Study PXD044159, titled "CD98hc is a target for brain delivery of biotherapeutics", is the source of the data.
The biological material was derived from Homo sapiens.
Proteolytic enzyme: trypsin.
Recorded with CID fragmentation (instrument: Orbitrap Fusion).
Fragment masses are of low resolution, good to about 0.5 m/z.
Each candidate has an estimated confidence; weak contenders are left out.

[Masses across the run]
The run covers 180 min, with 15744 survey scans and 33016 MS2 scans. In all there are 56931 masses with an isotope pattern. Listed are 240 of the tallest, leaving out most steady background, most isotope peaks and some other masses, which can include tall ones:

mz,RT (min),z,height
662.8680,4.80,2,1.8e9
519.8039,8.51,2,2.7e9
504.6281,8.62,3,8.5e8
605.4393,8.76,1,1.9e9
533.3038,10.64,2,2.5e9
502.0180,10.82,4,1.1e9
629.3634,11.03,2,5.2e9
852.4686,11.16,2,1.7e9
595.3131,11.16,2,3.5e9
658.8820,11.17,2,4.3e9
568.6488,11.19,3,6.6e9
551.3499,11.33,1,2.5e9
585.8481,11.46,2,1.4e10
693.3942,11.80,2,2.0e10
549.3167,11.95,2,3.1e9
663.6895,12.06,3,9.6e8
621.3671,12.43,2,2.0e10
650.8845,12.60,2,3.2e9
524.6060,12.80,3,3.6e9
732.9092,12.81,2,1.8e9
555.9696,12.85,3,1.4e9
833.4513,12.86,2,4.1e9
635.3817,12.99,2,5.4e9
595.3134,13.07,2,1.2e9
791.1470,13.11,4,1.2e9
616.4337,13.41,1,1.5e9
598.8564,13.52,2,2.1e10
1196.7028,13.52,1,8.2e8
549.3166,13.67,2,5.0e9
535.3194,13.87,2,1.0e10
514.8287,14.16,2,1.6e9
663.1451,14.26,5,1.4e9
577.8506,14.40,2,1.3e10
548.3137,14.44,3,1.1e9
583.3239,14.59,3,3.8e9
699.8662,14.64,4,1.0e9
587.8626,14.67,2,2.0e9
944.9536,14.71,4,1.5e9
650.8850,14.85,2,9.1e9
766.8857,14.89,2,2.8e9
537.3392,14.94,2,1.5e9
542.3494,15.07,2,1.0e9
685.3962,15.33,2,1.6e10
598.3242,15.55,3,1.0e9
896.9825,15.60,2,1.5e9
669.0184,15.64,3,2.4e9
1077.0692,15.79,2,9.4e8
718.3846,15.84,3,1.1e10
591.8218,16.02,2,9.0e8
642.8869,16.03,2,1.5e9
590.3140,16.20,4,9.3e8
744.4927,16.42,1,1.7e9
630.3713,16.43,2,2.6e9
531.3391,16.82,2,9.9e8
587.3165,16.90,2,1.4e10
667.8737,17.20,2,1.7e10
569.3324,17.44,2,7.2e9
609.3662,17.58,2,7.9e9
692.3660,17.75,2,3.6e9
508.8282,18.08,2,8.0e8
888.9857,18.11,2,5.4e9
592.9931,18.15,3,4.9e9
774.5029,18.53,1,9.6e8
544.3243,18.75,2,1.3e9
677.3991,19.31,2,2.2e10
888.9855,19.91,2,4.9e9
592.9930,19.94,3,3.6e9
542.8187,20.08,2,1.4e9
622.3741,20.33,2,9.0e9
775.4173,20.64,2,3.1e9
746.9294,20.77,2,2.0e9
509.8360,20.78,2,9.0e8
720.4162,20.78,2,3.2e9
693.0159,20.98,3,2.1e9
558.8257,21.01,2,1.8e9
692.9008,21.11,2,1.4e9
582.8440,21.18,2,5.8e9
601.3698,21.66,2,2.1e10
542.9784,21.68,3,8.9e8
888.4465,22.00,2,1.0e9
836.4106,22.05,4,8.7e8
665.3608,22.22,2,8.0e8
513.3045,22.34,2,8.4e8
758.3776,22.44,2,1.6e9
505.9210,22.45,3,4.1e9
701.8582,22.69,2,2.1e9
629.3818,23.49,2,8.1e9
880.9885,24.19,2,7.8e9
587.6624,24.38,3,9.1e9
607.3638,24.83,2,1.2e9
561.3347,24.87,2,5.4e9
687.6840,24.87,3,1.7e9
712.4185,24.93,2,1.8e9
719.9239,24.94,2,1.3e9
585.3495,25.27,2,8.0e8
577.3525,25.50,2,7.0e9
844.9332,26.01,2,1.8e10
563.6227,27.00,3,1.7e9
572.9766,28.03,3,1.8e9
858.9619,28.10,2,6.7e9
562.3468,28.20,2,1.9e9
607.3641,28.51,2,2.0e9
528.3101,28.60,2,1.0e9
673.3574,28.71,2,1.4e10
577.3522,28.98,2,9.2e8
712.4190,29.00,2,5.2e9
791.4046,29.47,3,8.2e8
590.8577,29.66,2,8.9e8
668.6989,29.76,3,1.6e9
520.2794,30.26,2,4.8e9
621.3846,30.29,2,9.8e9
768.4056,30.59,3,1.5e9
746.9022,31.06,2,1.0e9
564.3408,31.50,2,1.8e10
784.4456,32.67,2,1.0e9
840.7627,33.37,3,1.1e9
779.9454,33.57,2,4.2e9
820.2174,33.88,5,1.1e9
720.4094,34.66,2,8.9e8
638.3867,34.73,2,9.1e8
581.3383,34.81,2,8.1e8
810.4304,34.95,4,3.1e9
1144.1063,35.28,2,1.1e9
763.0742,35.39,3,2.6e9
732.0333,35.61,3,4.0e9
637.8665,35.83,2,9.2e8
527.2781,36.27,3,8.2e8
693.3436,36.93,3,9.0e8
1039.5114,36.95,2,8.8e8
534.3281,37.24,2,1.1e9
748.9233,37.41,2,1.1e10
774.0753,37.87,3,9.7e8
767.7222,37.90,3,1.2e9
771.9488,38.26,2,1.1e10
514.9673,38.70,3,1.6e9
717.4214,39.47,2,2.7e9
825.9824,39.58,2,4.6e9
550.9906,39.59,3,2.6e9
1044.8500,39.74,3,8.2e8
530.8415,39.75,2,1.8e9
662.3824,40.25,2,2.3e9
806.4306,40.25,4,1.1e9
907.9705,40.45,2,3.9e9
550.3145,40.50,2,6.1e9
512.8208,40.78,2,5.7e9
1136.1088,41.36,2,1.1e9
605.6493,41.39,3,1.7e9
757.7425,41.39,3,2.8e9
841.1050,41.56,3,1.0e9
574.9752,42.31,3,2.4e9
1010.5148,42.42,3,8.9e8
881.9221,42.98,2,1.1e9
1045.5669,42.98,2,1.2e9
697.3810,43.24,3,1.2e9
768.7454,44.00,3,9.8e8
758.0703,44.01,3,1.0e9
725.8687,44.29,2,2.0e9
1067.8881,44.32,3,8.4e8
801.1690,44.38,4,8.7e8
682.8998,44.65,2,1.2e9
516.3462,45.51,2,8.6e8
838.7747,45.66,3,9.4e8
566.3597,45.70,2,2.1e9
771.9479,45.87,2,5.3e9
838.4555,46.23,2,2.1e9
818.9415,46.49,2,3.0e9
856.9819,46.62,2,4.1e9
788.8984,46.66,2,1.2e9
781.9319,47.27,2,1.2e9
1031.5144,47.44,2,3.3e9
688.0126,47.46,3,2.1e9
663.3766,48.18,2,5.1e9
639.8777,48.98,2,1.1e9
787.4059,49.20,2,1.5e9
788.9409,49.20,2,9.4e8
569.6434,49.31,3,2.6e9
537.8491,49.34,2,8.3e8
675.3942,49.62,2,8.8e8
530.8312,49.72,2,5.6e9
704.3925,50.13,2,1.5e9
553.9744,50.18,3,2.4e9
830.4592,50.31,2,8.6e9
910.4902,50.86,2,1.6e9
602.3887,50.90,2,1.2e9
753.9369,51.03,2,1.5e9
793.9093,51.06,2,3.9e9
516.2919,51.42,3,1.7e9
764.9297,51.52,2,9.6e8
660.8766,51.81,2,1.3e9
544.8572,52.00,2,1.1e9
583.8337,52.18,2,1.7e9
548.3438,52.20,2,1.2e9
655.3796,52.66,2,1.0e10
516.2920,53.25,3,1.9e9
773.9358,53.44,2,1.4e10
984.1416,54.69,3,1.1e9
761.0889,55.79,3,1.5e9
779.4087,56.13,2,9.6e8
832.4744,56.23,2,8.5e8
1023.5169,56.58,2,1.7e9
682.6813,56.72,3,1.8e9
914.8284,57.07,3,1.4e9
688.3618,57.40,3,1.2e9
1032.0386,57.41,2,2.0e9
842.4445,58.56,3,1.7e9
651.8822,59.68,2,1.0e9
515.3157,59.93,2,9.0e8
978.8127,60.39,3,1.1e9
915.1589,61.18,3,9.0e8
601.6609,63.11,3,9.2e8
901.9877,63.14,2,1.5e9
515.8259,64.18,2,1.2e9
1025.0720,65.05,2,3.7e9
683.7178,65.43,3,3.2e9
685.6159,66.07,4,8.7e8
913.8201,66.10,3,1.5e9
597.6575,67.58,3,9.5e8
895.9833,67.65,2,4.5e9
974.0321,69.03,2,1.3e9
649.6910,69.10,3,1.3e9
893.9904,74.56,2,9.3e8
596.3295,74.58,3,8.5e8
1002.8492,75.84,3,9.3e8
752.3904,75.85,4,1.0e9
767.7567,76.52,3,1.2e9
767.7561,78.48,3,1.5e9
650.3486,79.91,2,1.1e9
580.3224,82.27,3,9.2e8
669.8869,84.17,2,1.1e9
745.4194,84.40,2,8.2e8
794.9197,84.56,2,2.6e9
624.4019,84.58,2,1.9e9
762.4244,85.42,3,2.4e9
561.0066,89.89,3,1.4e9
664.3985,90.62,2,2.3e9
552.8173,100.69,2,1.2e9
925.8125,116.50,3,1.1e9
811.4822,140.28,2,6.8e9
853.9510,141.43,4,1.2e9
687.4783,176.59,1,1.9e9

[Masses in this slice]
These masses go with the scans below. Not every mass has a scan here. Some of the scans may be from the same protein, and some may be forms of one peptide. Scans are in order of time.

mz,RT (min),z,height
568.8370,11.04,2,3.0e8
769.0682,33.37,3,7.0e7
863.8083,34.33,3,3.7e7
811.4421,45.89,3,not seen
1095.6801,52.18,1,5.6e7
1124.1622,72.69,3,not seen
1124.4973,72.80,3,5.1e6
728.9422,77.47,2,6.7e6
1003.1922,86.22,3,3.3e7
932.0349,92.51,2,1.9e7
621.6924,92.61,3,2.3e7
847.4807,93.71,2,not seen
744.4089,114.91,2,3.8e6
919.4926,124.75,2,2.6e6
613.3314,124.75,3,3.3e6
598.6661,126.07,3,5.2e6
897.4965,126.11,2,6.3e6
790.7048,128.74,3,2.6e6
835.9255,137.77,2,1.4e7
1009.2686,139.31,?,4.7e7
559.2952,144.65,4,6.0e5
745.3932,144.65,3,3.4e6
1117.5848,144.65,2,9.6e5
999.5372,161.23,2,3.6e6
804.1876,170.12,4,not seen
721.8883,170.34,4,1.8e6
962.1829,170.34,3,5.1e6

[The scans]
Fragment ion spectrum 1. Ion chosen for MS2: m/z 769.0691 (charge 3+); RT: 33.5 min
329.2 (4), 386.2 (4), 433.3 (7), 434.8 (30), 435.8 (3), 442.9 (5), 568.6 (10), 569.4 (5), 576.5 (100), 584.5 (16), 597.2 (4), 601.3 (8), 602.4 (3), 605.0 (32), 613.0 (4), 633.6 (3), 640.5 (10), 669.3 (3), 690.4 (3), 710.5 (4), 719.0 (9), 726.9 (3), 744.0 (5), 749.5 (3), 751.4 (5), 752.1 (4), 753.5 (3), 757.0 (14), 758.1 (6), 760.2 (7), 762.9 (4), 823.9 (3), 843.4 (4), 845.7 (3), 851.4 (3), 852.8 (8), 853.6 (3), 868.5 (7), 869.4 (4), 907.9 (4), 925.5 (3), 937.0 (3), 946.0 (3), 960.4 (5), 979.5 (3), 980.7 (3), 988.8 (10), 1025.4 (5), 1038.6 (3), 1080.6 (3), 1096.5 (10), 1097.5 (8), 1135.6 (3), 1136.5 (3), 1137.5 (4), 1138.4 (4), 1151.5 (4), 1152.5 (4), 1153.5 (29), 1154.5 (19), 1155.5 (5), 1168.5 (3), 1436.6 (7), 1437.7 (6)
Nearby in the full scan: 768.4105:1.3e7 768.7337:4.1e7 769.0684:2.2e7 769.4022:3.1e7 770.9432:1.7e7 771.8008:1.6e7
Marked peaks: no assignments
Putative peptide: none found

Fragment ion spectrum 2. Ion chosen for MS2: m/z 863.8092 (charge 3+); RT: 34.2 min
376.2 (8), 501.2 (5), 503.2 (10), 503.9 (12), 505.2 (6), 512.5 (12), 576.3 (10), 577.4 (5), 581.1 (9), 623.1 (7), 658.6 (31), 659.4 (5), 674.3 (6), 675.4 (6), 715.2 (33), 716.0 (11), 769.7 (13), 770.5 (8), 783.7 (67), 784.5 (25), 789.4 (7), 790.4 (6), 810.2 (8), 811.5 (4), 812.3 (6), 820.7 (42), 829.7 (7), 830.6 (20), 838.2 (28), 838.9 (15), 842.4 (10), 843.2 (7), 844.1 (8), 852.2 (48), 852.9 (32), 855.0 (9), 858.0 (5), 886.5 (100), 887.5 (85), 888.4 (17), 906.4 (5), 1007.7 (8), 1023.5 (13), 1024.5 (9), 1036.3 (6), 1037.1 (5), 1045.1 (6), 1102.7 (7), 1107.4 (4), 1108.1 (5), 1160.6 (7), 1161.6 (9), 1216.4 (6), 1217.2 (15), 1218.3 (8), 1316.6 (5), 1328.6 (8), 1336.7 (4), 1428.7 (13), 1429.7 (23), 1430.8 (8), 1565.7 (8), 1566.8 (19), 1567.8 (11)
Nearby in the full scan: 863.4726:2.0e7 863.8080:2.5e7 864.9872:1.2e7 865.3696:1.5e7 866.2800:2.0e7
Marked peaks:
y1 +K[+229.1629]	376.2
y2 +E	505.2
y3 +A	576.3
y5 +NV	789.4
y6 +P	886.5
y7 +H	1023.5
y7^2	512.5
y8 +H	1160.6
y8^2	581.1
y14^2	842.4
b2 +[+229.1629]-RD	501.2
b5 +QNY	906.4
b9^2	623.1
b10^2 +A	658.6
b11 +I	1428.7
b11^2	715.2
b12 +H	1565.7
b12^2	783.7
b13^2 +H	852.2
b18^2	1107.4
y3 iso1	577.4
y7 iso1	1024.5
Putative peptide: [+229.1629]-RDQNYPGAIAIHHPNVAEK[+229.1629] with an M+1 precursor
Assignment confidence: 0.30
Alternative assignments: [+229.1629]-RDQN[+0.9840]YPGAIAIHHPNVAEK[+229.1629] (0.20); [+229.1629]-RDQ[+0.9840]NYPGAIAIHHPNVAEK[+229.1629] (0.15)
Protein: Protease 1 (P15636, Achromobacter lyticus), a common contaminant, if the peptide is right

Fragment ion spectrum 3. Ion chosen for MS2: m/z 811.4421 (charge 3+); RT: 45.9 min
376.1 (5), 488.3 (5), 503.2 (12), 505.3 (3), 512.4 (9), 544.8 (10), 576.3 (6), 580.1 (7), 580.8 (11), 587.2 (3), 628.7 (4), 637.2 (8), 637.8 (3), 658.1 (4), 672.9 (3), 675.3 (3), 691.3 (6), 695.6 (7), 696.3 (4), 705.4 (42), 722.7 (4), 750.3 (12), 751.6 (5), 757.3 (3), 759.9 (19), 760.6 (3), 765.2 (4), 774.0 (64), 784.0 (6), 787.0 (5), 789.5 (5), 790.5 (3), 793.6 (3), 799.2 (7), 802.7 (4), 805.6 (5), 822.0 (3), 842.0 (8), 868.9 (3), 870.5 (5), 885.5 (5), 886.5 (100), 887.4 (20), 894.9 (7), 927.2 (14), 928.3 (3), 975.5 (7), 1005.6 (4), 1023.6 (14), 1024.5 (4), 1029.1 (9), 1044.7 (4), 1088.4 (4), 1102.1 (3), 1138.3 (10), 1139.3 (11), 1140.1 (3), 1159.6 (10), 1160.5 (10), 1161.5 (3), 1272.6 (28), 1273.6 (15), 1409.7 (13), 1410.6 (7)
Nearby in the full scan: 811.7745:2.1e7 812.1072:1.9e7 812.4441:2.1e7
Marked peaks:
y1 +K[+229.1629]	376.1
y2 +E	505.3
y3 +A	576.3
y4 +V	675.3
y5 +N	789.5
y6 +P	886.5
y7 +H	1023.6
y7^2	512.4
y8 +H	1160.5
y10^2 +AI	672.9
y13^2 +GAI	793.6
y14^2 +P	842.0
y17^2 +QNY	1044.7
b3 +[+229.1629]-DQN	587.2
b4 +Y	750.3
b7 +PGA	975.5
b8 +I	1088.4
b8^2	544.8
b9 +A	1159.6
b10 +I	1272.6
b11 +H	1409.7
b11^2	705.4
b12^2 +H	774.0
b17^2	1029.1
y7-H2O	1005.6
b10^2 or y9^2	637.2
y5 iso1	790.5
y6 iso1	887.4
y7 iso1	1024.5
y8 iso1	1161.5
b10 iso1	1273.6
b11 iso1	1410.6
Putative peptide: [+229.1629]-DQNYPGAIAIHHPNVAEK[+229.1629]
Assignment confidence: 0.99
Protein: Protease 1 (P15636, Achromobacter lyticus), a common contaminant

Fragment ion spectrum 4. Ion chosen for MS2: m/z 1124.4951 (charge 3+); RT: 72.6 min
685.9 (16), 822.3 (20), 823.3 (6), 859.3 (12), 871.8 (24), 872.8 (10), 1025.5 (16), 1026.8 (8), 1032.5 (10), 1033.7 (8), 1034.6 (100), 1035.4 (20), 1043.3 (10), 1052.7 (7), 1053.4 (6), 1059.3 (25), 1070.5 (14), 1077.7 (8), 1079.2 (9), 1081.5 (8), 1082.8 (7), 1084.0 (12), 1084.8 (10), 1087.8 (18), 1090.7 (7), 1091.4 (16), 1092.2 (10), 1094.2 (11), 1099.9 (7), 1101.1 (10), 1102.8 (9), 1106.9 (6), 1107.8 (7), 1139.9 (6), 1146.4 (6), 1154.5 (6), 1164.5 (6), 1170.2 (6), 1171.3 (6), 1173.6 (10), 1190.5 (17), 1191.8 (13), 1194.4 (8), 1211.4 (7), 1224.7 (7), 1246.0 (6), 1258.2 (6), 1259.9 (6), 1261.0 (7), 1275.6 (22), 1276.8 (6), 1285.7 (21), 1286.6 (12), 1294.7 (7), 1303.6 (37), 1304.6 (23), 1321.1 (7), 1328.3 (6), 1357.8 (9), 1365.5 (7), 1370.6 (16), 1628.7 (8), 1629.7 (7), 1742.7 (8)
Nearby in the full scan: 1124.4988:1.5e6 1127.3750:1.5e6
Marked peaks:
y4	859.3
y7 +TGH	1154.5
y9 +SE	1370.6
y9^2	685.9
y12 +PC[+57.0215]D	1742.7
y12^2	871.8
y16^2	1034.6
y17^2 +I	1091.4
b5	822.3
b7 +PL	1032.5
b9 +GT	1190.5
b10 +I	1303.6
y11-NH3	1628.7
b10-H2O	1285.7
y21^2 or a10	1275.6
b10 iso1	1304.6
Putative peptide: [+229.1629]-SC[+57.0215]AC[+57.0215]NPLGTIPGGN[+0.9840]PC[+57.0215]DSETGHC[+57.0215]YC[+57.0215]K[+229.1629]
Assignment confidence: 0.80
Alternative assignments: [+229.1629]-SC[+57.0215]AC[+57.0215]NPLGTIPGGNPC[+57.0215]DSETGHC[+57.0215]YC[+57.0215]K[+229.1629] with an M+1 precursor (0.05)
Protein: Laminin subunit beta-1 (LAMB1, P07942)

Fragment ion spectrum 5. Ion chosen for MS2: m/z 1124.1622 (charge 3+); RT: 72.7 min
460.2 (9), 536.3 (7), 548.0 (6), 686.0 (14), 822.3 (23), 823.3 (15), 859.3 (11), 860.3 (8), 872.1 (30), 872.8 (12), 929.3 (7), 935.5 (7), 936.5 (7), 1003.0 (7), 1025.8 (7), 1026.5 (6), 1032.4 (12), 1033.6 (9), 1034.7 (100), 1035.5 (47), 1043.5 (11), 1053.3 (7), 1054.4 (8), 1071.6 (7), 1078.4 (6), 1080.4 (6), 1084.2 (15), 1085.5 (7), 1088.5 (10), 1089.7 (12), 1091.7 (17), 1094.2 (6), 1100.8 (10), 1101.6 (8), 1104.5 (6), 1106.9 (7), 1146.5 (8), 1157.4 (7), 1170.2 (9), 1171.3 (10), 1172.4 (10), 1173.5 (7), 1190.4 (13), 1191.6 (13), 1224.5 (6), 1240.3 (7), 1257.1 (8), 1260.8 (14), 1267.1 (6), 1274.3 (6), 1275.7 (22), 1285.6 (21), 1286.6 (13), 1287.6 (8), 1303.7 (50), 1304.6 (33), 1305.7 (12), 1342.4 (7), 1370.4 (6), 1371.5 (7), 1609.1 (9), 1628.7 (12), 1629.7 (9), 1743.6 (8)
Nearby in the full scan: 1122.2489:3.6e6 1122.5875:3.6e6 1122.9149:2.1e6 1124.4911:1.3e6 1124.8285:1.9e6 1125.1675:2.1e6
Marked peaks:
y2 +C[+57.0215]K[+229.1629]	536.3
y4 +C[+57.0215]Y	859.3
y6 +GH	1053.3
y9^2 +SET	686.0
y12^2 +PC[+57.0215]D	872.1
y16^2	1034.7
y19^2 +GTI	1170.2
b5	822.3
b7 +PL	1032.4
b9 +GT	1190.4
b10 +I	1303.7
b14	1628.7
b10-H2O	1285.6
b6^2 or b2-NH3	460.2
b5 iso1	823.3
b10 iso1	1304.6
b14 iso1	1629.7
Putative peptide: [+229.1629]-SC[+57.0215]AC[+57.0215]NPLGTIPGGNPC[+57.0215]DSETGHC[+57.0215]YC[+57.0215]K[+229.1629]
Assignment confidence: 0.99
Protein: Laminin subunit beta-1 (LAMB1, P07942)

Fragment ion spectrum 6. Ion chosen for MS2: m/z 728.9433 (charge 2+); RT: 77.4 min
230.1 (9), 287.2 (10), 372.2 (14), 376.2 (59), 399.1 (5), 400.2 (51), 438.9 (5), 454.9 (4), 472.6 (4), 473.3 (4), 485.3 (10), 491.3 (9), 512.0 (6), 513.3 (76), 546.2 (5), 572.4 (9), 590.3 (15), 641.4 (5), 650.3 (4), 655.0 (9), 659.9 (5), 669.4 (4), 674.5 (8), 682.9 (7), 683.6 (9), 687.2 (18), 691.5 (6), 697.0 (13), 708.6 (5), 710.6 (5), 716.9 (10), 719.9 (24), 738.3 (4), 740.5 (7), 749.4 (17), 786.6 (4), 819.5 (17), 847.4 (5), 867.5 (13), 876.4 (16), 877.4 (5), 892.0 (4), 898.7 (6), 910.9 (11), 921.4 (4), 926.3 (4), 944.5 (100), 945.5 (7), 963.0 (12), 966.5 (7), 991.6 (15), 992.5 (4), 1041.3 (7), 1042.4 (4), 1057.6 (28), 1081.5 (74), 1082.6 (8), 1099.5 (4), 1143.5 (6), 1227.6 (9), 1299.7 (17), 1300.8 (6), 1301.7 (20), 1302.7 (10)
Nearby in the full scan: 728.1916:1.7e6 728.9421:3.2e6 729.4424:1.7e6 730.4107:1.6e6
Marked peaks:
y1 +K[+229.1629]	376.2
y2 +D	491.3
y3 +V	590.3
y5 +QE	847.4
y6 +P	944.5
y7 +L	1057.6
b1 +[+229.1629]-G	287.2
b2 +I	400.2
b3 +L	513.3
b5 +PQ	738.3
b6 +E	867.5
b7 +V	966.5
b8 +D	1081.5
y3-H2O	572.4
a2	372.2
a3	485.3
prec-H2O^2	719.9
y6 iso1	945.5
b8 iso1	1082.6
Putative peptide: [+229.1629]-GILPQEVDK[+229.1629]
Assignment confidence: 0.99
Protein: ABC-type organic anion transporter ABCA8 (ABCA8, O94911)

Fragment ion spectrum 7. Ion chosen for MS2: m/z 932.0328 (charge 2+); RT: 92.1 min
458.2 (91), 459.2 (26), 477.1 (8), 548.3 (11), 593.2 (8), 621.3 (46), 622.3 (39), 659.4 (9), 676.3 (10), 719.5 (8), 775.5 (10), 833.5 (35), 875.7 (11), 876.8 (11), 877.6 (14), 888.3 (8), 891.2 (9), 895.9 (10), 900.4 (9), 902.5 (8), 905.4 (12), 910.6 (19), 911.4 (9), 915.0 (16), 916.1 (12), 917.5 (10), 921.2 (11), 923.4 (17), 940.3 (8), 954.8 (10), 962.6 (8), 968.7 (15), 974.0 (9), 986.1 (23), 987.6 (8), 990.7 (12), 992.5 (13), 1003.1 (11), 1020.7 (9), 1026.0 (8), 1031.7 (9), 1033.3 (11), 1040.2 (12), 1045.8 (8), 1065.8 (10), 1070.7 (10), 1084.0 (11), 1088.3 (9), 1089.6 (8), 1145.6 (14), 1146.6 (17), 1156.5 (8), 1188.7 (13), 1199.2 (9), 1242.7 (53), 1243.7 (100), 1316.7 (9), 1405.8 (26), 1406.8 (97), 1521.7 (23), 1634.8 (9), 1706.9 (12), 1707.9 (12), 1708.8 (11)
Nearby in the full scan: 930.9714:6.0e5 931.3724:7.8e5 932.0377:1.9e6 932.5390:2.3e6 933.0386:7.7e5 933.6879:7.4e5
Marked peaks:
y2 +TK[+229.1629]	477.1
y3 +A	548.3
y4 +Q	676.3
y5 +V	775.5
y9	1145.6
y10 +P	1242.7
y11 +Y	1405.8
b2 +[+229.1629]-ID	458.2
b3 +Y	621.3
b6 +PPS	902.5
y4-NH3	659.4
a3	593.2
b2 iso1	459.2
Putative peptide: [+229.1629]-IDYPPSSVVQATK[+229.1629]
Assignment confidence: 0.99
Protein: Inter-alpha-trypsin inhibitor heavy chain H5 (ITIH5, Q86UX2)

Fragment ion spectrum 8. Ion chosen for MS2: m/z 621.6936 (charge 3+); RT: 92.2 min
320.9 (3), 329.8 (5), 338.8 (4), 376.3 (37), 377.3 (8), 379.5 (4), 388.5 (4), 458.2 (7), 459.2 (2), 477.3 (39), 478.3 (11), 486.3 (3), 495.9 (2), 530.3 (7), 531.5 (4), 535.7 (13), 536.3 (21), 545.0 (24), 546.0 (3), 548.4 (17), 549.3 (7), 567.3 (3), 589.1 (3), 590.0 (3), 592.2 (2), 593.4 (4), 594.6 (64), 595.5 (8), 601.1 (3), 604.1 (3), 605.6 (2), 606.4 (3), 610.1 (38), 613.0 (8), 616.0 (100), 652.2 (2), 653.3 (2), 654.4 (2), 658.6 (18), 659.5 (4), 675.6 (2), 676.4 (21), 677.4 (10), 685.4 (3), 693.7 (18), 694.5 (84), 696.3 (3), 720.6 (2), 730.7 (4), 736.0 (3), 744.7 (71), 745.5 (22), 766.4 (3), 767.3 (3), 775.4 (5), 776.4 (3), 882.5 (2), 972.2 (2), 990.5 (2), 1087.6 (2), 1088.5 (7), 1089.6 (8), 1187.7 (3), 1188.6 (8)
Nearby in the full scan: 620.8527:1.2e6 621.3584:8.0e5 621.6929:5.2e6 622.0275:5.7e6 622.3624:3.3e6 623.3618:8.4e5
Same neutral mass as scan 7, in a different charge state and at about the same time. Shared peaks include scan 7's b2, y2, y3, y4 and y5.
Marked peaks:
y1 +K[+229.1629]	376.3
y2 +T	477.3
y3 +A	548.4
y4 +Q	676.4
y5 +V	775.4
b2 +[+229.1629]-ID	458.2
b8	1088.5
b8^2	545.0
b9 +V	1187.7
b9^2	594.6
b10^2 +Q	658.6
b11^2 +A	693.7
b12^2 +T	744.7
y3-H2O	530.3
y10-H2O^2	613.0
b8-H2O^2	535.7
a3	593.4
prec-H2O^3	616.0
y1 iso1	377.3
y2 iso1	478.3
y3 iso1	549.3
y4 iso1	677.4
y5 iso1	776.4
Putative peptide: [+229.1629]-IDYPPSSVVQATK[+229.1629]
Assignment confidence: 0.99
Protein: Inter-alpha-trypsin inhibitor heavy chain H5 (ITIH5, Q86UX2)

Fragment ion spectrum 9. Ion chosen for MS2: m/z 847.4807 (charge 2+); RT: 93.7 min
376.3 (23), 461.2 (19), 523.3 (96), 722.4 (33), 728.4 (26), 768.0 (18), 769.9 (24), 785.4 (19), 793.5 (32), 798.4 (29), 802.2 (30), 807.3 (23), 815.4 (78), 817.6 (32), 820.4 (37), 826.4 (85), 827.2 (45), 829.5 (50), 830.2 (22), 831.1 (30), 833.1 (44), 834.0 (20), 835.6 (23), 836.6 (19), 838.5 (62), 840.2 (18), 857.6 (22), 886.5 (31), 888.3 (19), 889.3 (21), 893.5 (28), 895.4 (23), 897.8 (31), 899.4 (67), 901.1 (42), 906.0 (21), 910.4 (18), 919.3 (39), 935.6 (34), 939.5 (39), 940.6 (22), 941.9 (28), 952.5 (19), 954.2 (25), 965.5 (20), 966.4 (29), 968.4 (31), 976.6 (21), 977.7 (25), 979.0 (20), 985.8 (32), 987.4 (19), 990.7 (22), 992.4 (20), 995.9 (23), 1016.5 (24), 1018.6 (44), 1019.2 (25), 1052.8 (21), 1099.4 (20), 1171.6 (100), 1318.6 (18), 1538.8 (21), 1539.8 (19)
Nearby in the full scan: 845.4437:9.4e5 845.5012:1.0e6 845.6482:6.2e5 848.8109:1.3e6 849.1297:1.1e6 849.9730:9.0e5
Marked peaks:
y2 +FK[+229.1629]	523.3
y6	895.4
y7 +A	966.4
b3 +[+229.1629]-SSG	461.2
b6 +PGL	728.4
b8 +AS	886.5
b11 +AVD	1171.6
b12 +F	1318.6
b9-H2O	939.5
y1 or a2	376.3
prec-H2O^2	838.5
b9-H2O iso1	940.6
Putative peptide: [+229.1629]-SSGPGLASAVDFK[+229.1629]
Assignment confidence: 0.99
Protein: Rho GTPase-activating protein SYDE1 (SYDE1, Q6ZW31)

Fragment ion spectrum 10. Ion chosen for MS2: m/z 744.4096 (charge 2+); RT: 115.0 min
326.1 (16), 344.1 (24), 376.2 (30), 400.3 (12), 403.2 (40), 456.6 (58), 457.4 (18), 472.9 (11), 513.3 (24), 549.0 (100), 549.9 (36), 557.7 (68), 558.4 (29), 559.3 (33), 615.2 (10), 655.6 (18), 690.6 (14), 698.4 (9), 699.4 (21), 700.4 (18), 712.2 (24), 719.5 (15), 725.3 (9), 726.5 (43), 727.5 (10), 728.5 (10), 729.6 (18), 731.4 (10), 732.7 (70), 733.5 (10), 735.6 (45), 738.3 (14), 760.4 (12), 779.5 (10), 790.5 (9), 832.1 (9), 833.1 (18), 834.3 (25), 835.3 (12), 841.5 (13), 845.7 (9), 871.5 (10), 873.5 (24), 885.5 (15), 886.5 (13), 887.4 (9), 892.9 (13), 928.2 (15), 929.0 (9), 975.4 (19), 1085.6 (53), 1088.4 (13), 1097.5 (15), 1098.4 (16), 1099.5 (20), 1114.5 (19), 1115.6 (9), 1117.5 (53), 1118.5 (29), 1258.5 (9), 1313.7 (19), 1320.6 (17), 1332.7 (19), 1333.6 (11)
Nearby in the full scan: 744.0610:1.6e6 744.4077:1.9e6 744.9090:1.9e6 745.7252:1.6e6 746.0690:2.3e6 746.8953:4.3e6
Marked peaks:
y3 +VER	403.2
y5 +PD	615.2
y8 +SC[+57.0215]L	975.4
y9 +L	1088.4
b2 +[+229.1629]-GL	400.3
b3 +L	513.3
b5 +SC[+57.0215]	760.4
b6 +L	873.5
b8 +PD	1085.6
b10 +VE	1313.7
prec-H2O^2	735.6
Putative peptide: [+229.1629]-GLLSC[+57.0215]LPDVER
Assignment confidence: 0.99
Protein: Rho GTPase-activating protein SYDE1 (SYDE1, Q6ZW31)

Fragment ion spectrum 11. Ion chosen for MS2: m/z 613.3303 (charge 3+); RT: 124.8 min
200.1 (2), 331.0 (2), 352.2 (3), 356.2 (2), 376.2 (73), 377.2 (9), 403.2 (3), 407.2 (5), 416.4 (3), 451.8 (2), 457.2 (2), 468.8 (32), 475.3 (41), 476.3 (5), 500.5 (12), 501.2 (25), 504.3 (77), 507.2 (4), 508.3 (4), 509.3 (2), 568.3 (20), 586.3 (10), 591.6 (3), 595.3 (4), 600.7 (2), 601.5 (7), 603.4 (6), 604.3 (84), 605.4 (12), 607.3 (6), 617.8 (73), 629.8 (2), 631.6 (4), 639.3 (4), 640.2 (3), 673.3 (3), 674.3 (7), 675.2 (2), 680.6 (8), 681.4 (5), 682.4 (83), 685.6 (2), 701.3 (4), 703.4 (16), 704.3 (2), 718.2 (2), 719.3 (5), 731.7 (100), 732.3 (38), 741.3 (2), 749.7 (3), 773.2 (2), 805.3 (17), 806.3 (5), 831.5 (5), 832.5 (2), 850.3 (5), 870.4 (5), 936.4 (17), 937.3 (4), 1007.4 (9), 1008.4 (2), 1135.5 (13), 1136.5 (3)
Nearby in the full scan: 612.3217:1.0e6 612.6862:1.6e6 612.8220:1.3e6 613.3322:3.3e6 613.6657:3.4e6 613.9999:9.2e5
Marked peaks:
y1 +K[+229.1629]	376.2
y2 +V	475.3
y3 +E	604.3
y4 +V	703.4
y4^2	352.2
y5 +Q	831.5
y6^2 +A	451.8
b4	674.3
b5 +M	805.3
b6 +M	936.4
b6^2	468.8
b7 +A	1007.4
b7^2	504.3
b8 +Q	1135.5
b8^2	568.3
b9^2 +V	617.8
b10^2 +E	682.4
b11^2 +V	731.7
y2-H2O	457.2
y3-H2O	586.3
y1 iso1	377.2
y2 iso1	476.3
y3 iso1	605.4
b4 iso1	675.2
y4 iso1	704.3
b5 iso1	806.3
y5 iso1	832.5
b6 iso1	937.3
b7 iso1	1008.4
b8 iso1	1136.5
Putative peptide: [+229.1629]-DVTEMMAQVEVK[+229.1629]
Assignment confidence: 0.99
Protein: Laminin subunit beta-1 (LAMB1, P07942)

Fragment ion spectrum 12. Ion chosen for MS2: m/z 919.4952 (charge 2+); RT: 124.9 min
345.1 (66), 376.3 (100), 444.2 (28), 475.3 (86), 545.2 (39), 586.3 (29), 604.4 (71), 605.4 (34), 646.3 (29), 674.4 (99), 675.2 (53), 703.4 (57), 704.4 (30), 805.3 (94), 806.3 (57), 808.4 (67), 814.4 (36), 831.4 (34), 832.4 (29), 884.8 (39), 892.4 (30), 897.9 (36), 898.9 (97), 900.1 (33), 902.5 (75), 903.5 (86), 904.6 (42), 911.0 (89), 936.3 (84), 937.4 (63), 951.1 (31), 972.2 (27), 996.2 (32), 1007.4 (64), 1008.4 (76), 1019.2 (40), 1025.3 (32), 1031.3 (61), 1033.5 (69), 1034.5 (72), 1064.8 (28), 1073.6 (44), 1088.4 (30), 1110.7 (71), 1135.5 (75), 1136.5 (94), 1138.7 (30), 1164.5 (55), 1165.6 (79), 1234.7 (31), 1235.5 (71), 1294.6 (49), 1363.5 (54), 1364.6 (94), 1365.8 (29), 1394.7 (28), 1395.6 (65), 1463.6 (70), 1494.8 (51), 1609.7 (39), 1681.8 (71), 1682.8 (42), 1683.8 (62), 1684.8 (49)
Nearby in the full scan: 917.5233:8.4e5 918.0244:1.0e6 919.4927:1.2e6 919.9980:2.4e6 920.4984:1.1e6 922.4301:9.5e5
The same neutral mass as scan 11, in a different charge state and at about the same time. Recurring here: scan 11's b6, b7, b8, y1, y2, y3, y4 and y5.
Marked peaks:
y1 +K[+229.1629]	376.3
y2 +V	475.3
y3 +E	604.4
y4 +V	703.4
y5 +Q	831.4
y6 +A	902.5
y7 +M	1033.5
y8 +M	1164.5
y10 +TE	1394.7
b1 +[+229.1629]-D	345.1
b2 +V	444.2
b3 +T	545.2
b4 +E	674.4
b5 +M	805.3
b6 +M	936.3
b7 +A	1007.4
b8 +Q	1135.5
b9 +V	1234.7
b10 +E	1363.5
y3-H2O	586.3
a4	646.3
y3 iso1	605.4
b4 iso1	675.2
y4 iso1	704.4
b5 iso1	806.3
b6 iso1	937.4
Putative peptide: [+229.1629]-DVTEMMAQVEVK[+229.1629]
Assignment confidence: 0.99
Protein: Laminin subunit beta-1 (LAMB1, P07942)

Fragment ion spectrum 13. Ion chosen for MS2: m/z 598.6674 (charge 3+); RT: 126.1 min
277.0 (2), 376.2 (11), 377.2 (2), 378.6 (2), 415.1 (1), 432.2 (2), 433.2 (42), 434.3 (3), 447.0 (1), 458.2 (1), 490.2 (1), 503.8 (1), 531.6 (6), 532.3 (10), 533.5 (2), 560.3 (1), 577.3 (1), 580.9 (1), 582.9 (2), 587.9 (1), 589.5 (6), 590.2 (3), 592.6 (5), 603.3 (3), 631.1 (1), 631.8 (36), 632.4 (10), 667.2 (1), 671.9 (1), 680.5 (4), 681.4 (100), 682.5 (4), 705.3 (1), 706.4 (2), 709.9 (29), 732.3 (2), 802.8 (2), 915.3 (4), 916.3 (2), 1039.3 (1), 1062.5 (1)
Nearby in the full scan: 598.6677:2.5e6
Marked peaks:
y1 +K[+229.1629]	376.2
y2 +G	433.2
y3 +V	532.3
y4 +A	603.3
b3 +[+229.1629]-TVC[+57.0215]	590.2
b6 +DPL	915.3
b7 +F	1062.5
b7^2	531.6
b9^2 +EA	631.8
b10^2 +V	681.4
b11^2 +G	709.9
prec-H2O^3	592.6
y1 iso1	377.2
y2 iso1	434.3
b6 iso1	916.3
Putative peptide: [+229.1629]-TVC[+57.0215]DPLFEAVGK[+229.1629]
Assignment confidence: 0.99
Protein: Caveolin-1 (CAV1, Q03135)

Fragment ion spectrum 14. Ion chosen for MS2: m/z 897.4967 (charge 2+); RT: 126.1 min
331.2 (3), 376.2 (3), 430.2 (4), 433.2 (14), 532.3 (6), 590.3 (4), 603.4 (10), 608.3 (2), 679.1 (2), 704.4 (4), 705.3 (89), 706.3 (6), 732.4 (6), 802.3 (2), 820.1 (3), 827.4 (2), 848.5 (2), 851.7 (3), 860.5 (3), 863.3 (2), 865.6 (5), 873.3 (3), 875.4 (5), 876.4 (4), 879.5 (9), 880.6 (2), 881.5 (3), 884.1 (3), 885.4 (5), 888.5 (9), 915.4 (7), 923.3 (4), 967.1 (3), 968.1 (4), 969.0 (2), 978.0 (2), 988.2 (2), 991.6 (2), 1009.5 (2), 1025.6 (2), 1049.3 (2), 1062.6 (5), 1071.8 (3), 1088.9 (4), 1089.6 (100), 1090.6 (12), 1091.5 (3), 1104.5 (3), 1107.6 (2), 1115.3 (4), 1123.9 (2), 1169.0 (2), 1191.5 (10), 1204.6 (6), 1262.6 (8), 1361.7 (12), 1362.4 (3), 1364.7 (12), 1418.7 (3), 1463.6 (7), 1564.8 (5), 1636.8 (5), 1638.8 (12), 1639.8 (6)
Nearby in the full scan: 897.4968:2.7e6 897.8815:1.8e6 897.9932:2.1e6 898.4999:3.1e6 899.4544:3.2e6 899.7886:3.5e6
The same neutral mass as scan 13, at another charge and at about the same time. The peaks in common include scan 13's b3, b6, b7, y1, y2, y3 and y4.
Marked peaks:
y1 +K[+229.1629]	376.2
y2 +G	433.2
y3 +V	532.3
y4 +A	603.4
y5 +E	732.4
y6 +F	879.5
y8 +PL	1089.6
y9 +D	1204.6
y10 +C[+57.0215]	1364.7
b1 +[+229.1629]-T	331.2
b2 +V	430.2
b3 +C[+57.0215]	590.3
b4 +D	705.3
b5 +P	802.3
b6 +L	915.4
b7 +F	1062.6
b8 +E	1191.5
b9 +A	1262.6
b10 +V	1361.7
b11 +G	1418.7
prec-H2O^2	888.5
b4 iso1	706.3
y6 iso1	880.6
y8 iso1	1090.6
Putative peptide: [+229.1629]-TVC[+57.0215]DPLFEAVGK[+229.1629]
Assignment confidence: 0.99
Protein: Caveolin-1 (CAV1, Q03135)

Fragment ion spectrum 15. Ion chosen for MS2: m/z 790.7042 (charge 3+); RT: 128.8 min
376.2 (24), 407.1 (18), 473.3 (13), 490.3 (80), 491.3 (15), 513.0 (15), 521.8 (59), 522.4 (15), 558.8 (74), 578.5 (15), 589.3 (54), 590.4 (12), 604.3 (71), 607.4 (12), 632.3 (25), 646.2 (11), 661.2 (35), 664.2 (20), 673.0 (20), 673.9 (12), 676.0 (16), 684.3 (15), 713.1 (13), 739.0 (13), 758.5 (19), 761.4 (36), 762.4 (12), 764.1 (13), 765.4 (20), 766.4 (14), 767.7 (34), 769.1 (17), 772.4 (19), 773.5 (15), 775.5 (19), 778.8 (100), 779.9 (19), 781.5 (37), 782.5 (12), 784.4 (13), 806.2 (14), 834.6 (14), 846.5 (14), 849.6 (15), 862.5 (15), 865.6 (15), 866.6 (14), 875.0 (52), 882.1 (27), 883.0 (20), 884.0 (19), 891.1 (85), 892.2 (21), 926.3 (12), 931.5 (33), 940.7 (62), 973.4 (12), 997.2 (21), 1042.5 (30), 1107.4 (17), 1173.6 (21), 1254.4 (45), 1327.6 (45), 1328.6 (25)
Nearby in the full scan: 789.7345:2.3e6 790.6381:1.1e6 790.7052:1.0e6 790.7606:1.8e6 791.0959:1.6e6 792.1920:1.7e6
Marked peaks:
y1 +K[+229.1629]	376.2
y3 +PM	604.3
y4 +G	661.2
y6 +ST	849.6
y9^2 +PGI	558.8
y11^2 +SF	676.0
b9	1107.4
b10 +F	1254.4
b13^2 +PGI	761.4
b15-H2O^2	846.5
b16-H2O^2	875.0
y10^2 or a5	632.3
Putative peptide: YFAYDC[+57.0215]EASFPGISTGPMK[+229.1629]
Assignment confidence: 0.99
Protein: Laminin subunit beta-1 (LAMB1, P07942)

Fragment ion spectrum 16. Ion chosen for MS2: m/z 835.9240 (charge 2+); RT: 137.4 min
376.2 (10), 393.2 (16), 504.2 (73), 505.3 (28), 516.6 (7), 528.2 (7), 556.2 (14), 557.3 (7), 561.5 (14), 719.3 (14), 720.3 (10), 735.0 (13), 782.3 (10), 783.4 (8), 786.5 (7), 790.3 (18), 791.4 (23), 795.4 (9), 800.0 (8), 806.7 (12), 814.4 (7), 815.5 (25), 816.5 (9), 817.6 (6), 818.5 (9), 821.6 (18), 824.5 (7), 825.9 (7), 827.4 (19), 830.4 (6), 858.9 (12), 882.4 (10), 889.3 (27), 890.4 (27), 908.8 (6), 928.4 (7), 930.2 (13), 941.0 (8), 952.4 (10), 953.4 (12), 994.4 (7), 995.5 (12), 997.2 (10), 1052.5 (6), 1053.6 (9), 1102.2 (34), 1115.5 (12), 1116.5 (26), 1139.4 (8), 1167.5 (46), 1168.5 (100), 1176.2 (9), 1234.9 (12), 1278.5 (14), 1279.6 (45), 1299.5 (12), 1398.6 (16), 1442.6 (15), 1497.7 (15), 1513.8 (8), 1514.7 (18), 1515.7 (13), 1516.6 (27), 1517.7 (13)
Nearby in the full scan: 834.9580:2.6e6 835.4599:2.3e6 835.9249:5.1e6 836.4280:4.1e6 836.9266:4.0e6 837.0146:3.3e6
Marked peaks:
y4	504.2
y6 +YD	782.3
y8 +AV	952.4
y9 +Y	1115.5
y10 +Y	1278.5
b1 +[+229.1629]-Y	393.2
b2 +Y	556.2
b3 +Y	719.3
b4 +A	790.3
b5 +V	889.3
b6 +Y	1052.5
b7 +D	1167.5
a2	528.2
y4 iso1	505.3
b2 iso1	557.3
Putative peptide: [+229.1629]-YYYAVYDMVVR
Assignment confidence: 0.99
Protein: Laminin subunit beta-1 (LAMB1, P07942)

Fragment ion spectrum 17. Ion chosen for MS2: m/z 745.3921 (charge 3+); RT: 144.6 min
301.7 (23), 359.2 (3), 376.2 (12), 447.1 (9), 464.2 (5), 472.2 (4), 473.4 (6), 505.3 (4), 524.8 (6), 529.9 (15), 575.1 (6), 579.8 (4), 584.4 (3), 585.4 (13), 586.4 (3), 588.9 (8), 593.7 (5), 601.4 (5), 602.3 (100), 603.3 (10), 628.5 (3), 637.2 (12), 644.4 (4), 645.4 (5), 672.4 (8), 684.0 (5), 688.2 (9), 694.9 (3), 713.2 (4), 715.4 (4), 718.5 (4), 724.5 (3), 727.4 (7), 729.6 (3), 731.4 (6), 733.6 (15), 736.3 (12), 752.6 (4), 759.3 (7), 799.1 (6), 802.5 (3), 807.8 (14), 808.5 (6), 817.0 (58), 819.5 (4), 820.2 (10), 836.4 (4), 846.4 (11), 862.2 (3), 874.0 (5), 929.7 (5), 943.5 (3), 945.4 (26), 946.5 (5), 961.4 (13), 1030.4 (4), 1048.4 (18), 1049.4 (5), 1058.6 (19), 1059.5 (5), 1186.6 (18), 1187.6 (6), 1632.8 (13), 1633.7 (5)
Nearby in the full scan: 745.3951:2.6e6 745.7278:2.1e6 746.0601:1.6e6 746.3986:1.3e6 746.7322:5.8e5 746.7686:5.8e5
Marked peaks:
y1 +K[+229.1629]	376.2
y2 +E	505.3
y3 +P	602.3
y3^2	301.7
y5 +DE	846.4
y6 +D	961.4
y7 +S	1048.4
y7^2	524.8
y8^2 +Q	588.9
y9^2 +L	645.4
b2 +[+229.1629]-EL	472.2
b3 +L	585.4
b4 +S	672.4
b5 +S	759.3
b6 +W	945.4
b7 +L	1058.6
b7^2	529.9
b8 +Q	1186.6
b8^2	593.7
b9^2 +S	637.2
b10^2 +D	694.9
b12 +DE	1632.8
b12^2	817.0
y3-H2O	584.4
y6-H2O	943.5
y8-H2O^2	579.8
b12-H2O^2	807.8
a4	644.4
b3 iso1	586.4
y3 iso1	603.3
b6 iso1	946.5
y7 iso1	1049.4
b7 iso1	1059.5
b8 iso1	1187.6
b12 iso1	1633.7
Putative peptide: [+229.1629]-ELLSSWLQSDDEPEK[+229.1629]
Assignment confidence: 0.99
Protein: Inter-alpha-trypsin inhibitor heavy chain H5 (ITIH5, Q86UX2)

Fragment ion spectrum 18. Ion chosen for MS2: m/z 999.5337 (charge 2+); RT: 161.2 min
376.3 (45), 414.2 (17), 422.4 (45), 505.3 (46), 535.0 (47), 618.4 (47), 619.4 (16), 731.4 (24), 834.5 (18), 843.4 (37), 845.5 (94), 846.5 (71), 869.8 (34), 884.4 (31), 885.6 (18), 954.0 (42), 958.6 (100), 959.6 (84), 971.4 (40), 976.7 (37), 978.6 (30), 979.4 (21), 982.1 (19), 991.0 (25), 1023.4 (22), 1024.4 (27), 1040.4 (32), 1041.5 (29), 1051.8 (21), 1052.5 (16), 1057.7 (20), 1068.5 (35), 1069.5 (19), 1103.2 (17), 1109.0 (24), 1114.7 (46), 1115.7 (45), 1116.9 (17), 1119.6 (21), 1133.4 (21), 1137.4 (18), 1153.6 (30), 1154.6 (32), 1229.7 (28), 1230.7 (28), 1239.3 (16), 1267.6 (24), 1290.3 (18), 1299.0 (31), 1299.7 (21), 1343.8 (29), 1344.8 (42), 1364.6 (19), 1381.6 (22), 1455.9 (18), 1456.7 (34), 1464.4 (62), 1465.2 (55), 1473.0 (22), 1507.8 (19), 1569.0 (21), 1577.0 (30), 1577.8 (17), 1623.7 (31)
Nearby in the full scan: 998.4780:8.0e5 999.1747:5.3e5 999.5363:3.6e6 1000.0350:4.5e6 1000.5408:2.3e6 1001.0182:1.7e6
Marked peaks:
y1 +K[+229.1629]	376.3
y2 +E	505.3
y3 +L	618.4
y4 +L	731.4
y5 +N	845.5
y6 +I	958.6
y7 +V	1057.7
y8 +G	1114.7
y9 +D	1229.7
y10 +N	1343.8
y13^2 +AC[+57.0215]Y	869.8
b7	884.4
b9 +GV	1040.4
b10 +I	1153.6
b11 +N	1267.6
b9-NH3	1023.4
y3 iso1	619.4
b7 iso1	885.6
Putative peptide: LFAC[+57.0215]YNDGVINLLEK[+229.1629]
Assignment confidence: 0.99
Protein: Clathrin coat assembly protein AP180 (SNAP91, O60641)

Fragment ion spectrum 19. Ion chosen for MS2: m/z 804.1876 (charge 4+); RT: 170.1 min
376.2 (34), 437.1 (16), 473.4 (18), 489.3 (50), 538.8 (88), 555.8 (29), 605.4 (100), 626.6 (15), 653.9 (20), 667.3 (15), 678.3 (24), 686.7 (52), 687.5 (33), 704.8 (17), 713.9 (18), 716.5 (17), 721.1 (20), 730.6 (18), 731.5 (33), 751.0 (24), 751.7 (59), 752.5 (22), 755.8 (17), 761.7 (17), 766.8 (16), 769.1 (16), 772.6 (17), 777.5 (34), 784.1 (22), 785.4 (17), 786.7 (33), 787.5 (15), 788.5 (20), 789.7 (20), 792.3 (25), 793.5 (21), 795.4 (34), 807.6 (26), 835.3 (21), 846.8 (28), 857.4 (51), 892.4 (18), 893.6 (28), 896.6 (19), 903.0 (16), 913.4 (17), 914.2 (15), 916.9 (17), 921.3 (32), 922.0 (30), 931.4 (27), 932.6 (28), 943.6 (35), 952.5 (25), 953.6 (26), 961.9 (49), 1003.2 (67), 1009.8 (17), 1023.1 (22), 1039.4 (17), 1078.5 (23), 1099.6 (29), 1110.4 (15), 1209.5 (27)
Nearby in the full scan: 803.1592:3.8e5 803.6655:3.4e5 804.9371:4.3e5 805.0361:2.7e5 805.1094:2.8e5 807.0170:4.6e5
Marked peaks:
y1 +K[+229.1629]	376.2
y2 +L	489.3
y6	893.6
y8 +GQ	1078.5
y13^2	807.6
y13^3	538.8
y14^2 +V	857.4
y15^2 +E	921.3
y16^2 +Y	1003.2
b5	835.3
b6 +G	892.4
b7 +F	1039.4
b8 +A	1110.4
b15-H2O^2	953.6
b9 or b20^2	1209.5
Putative peptide: [+229.1629]-DM[+15.9949]ETIGFAVYEVPPELVGQPAVHLK[+229.1629]
Assignment confidence: 0.99
Protein: Calpain-1 catalytic subunit (CAPN1, P07384)

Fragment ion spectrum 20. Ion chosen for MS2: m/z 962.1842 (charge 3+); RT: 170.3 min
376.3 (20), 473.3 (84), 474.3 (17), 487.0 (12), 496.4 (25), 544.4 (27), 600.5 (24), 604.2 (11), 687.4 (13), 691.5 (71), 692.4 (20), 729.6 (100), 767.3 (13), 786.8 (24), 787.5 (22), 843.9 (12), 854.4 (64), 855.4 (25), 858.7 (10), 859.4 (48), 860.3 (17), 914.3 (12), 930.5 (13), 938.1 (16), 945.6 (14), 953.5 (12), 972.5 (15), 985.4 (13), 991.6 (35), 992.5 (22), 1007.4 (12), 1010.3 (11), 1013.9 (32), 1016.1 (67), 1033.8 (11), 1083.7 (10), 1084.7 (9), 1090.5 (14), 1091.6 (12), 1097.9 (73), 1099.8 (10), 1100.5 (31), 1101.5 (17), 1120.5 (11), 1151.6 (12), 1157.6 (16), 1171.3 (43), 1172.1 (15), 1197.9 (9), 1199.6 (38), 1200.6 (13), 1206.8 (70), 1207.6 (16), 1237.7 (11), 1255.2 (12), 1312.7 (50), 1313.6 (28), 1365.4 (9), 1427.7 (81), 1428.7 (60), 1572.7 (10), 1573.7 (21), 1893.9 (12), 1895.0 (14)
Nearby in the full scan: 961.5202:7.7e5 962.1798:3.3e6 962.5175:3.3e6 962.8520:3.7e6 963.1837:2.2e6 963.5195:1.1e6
Marked peaks:
y1 +K[+229.1629]	376.3
y2 +P	473.3
y3 +A	544.4
y4 +F	691.5
y5 +Y	854.4
y6 +H	991.6
y6^2	496.4
y7 +V	1090.5
y8 +F	1237.7
y10^2 +GY	729.6
y11 +N[+0.9840]	1572.7
y11^2	786.8
y12^2 +L	843.9
y15^2 +IQV	1013.9
y17^2 +GD	1099.8
b4	687.4
b6 +GD	859.4
b7 +I	972.5
b8 +Q	1100.5
b9^2 +V	600.5
b10 +L	1312.7
b11 +N[+0.9840]	1427.7
b15	1893.9
b16^2 +H	1016.1
b17^2 +Y	1097.9
b18^2 +F	1171.3
b19^2 +A	1206.8
b16-NH3^2 or b16-H2O^2	1007.4
b9 or y19^2	1199.6
y2 iso1	474.3
y4 iso1	692.4
y5 iso1	855.4
b6 iso1	860.3
y6 iso1	992.5
y7 iso1	1091.6
b8 iso1	1101.5
b10 iso1	1313.6
b11 iso1	1428.7
b15 iso1	1895.0
Putative peptide: [+229.1629]-EQSIGDIQVLN[+0.9840]GYFVHYFAPK[+229.1629]
Assignment confidence: 0.95
Protein: Inter-alpha-trypsin inhibitor heavy chain H5 (ITIH5, Q86UX2)

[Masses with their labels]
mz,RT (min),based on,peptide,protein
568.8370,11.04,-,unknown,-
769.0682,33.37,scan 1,unknown,-
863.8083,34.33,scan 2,[+229.1629]-RDQNYPGAIAIHHPNVAEK[+229.1629] with an M+1 precursor (only a guess),"Protease 1 (P15636) of Achromobacter lyticus, a contaminant, if the peptide is right"
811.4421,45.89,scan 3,[+229.1629]-DQNYPGAIAIHHPNVAEK[+229.1629],"Protease 1 (P15636) of Achromobacter lyticus, a contaminant"
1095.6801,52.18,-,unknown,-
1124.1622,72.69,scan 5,[+229.1629]-SC[+57.0215]AC[+57.0215]NPLGTIPGGNPC[+57.0215]DSETGHC[+57.0215]YC[+57.0215]K[+229.1629],LAMB1
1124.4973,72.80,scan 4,[+229.1629]-SC[+57.0215]AC[+57.0215]NPLGTIPGGN[+0.9840]PC[+57.0215]DSETGHC[+57.0215]YC[+57.0215]K[+229.1629] (uncertain),LAMB1
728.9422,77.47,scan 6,[+229.1629]-GILPQEVDK[+229.1629],ABCA8
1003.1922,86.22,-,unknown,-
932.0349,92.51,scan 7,[+229.1629]-IDYPPSSVVQATK[+229.1629],ITIH5
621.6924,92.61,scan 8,[+229.1629]-IDYPPSSVVQATK[+229.1629],ITIH5
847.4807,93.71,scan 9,[+229.1629]-SSGPGLASAVDFK[+229.1629],SYDE1
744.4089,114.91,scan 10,[+229.1629]-GLLSC[+57.0215]LPDVER,SYDE1
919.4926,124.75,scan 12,[+229.1629]-DVTEMMAQVEVK[+229.1629],LAMB1
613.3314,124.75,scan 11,[+229.1629]-DVTEMMAQVEVK[+229.1629],LAMB1
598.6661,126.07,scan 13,[+229.1629]-TVC[+57.0215]DPLFEAVGK[+229.1629],CAV1
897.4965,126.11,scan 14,[+229.1629]-TVC[+57.0215]DPLFEAVGK[+229.1629],CAV1
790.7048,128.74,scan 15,YFAYDC[+57.0215]EASFPGISTGPMK[+229.1629],LAMB1
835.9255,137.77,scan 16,[+229.1629]-YYYAVYDMVVR,LAMB1
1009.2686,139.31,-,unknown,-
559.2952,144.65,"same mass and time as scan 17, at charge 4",[+229.1629]-ELLSSWLQSDDEPEK[+229.1629],ITIH5
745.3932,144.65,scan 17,[+229.1629]-ELLSSWLQSDDEPEK[+229.1629],ITIH5
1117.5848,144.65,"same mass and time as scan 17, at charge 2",[+229.1629]-ELLSSWLQSDDEPEK[+229.1629],ITIH5
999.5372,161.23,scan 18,LFAC[+57.0215]YNDGVINLLEK[+229.1629],SNAP91
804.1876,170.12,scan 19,[+229.1629]-DM[+15.9949]ETIGFAVYEVPPELVGQPAVHLK[+229.1629],CAPN1
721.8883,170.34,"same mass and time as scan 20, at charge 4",[+229.1629]-EQSIGDIQVLN[+0.9840]GYFVHYFAPK[+229.1629],ITIH5
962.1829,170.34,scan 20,[+229.1629]-EQSIGDIQVLN[+0.9840]GYFVHYFAPK[+229.1629],ITIH5

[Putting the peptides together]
- Scans 4, 5, 11, 12, 15 and 16: 4 peptides of Laminin subunit beta-1 (LAMB1, P07942). These scans cover residues 165-183, 258-268, 457-482 and 1259-1270 of its 1786 residues.
- Scans 7, 8, 17 and 20: 3 peptides of Inter-alpha-trypsin inhibitor heavy chain H5 (ITIH5, Q86UX2). These scans cover residues 267-287, 488-500 and 584-598 of its 942 residues.
- Scans 9 and 10: 2 peptides of Rho GTPase-activating protein SYDE1 (SYDE1, Q6ZW31). These scans cover residues 516-526 and 575-587 of its 735 residues.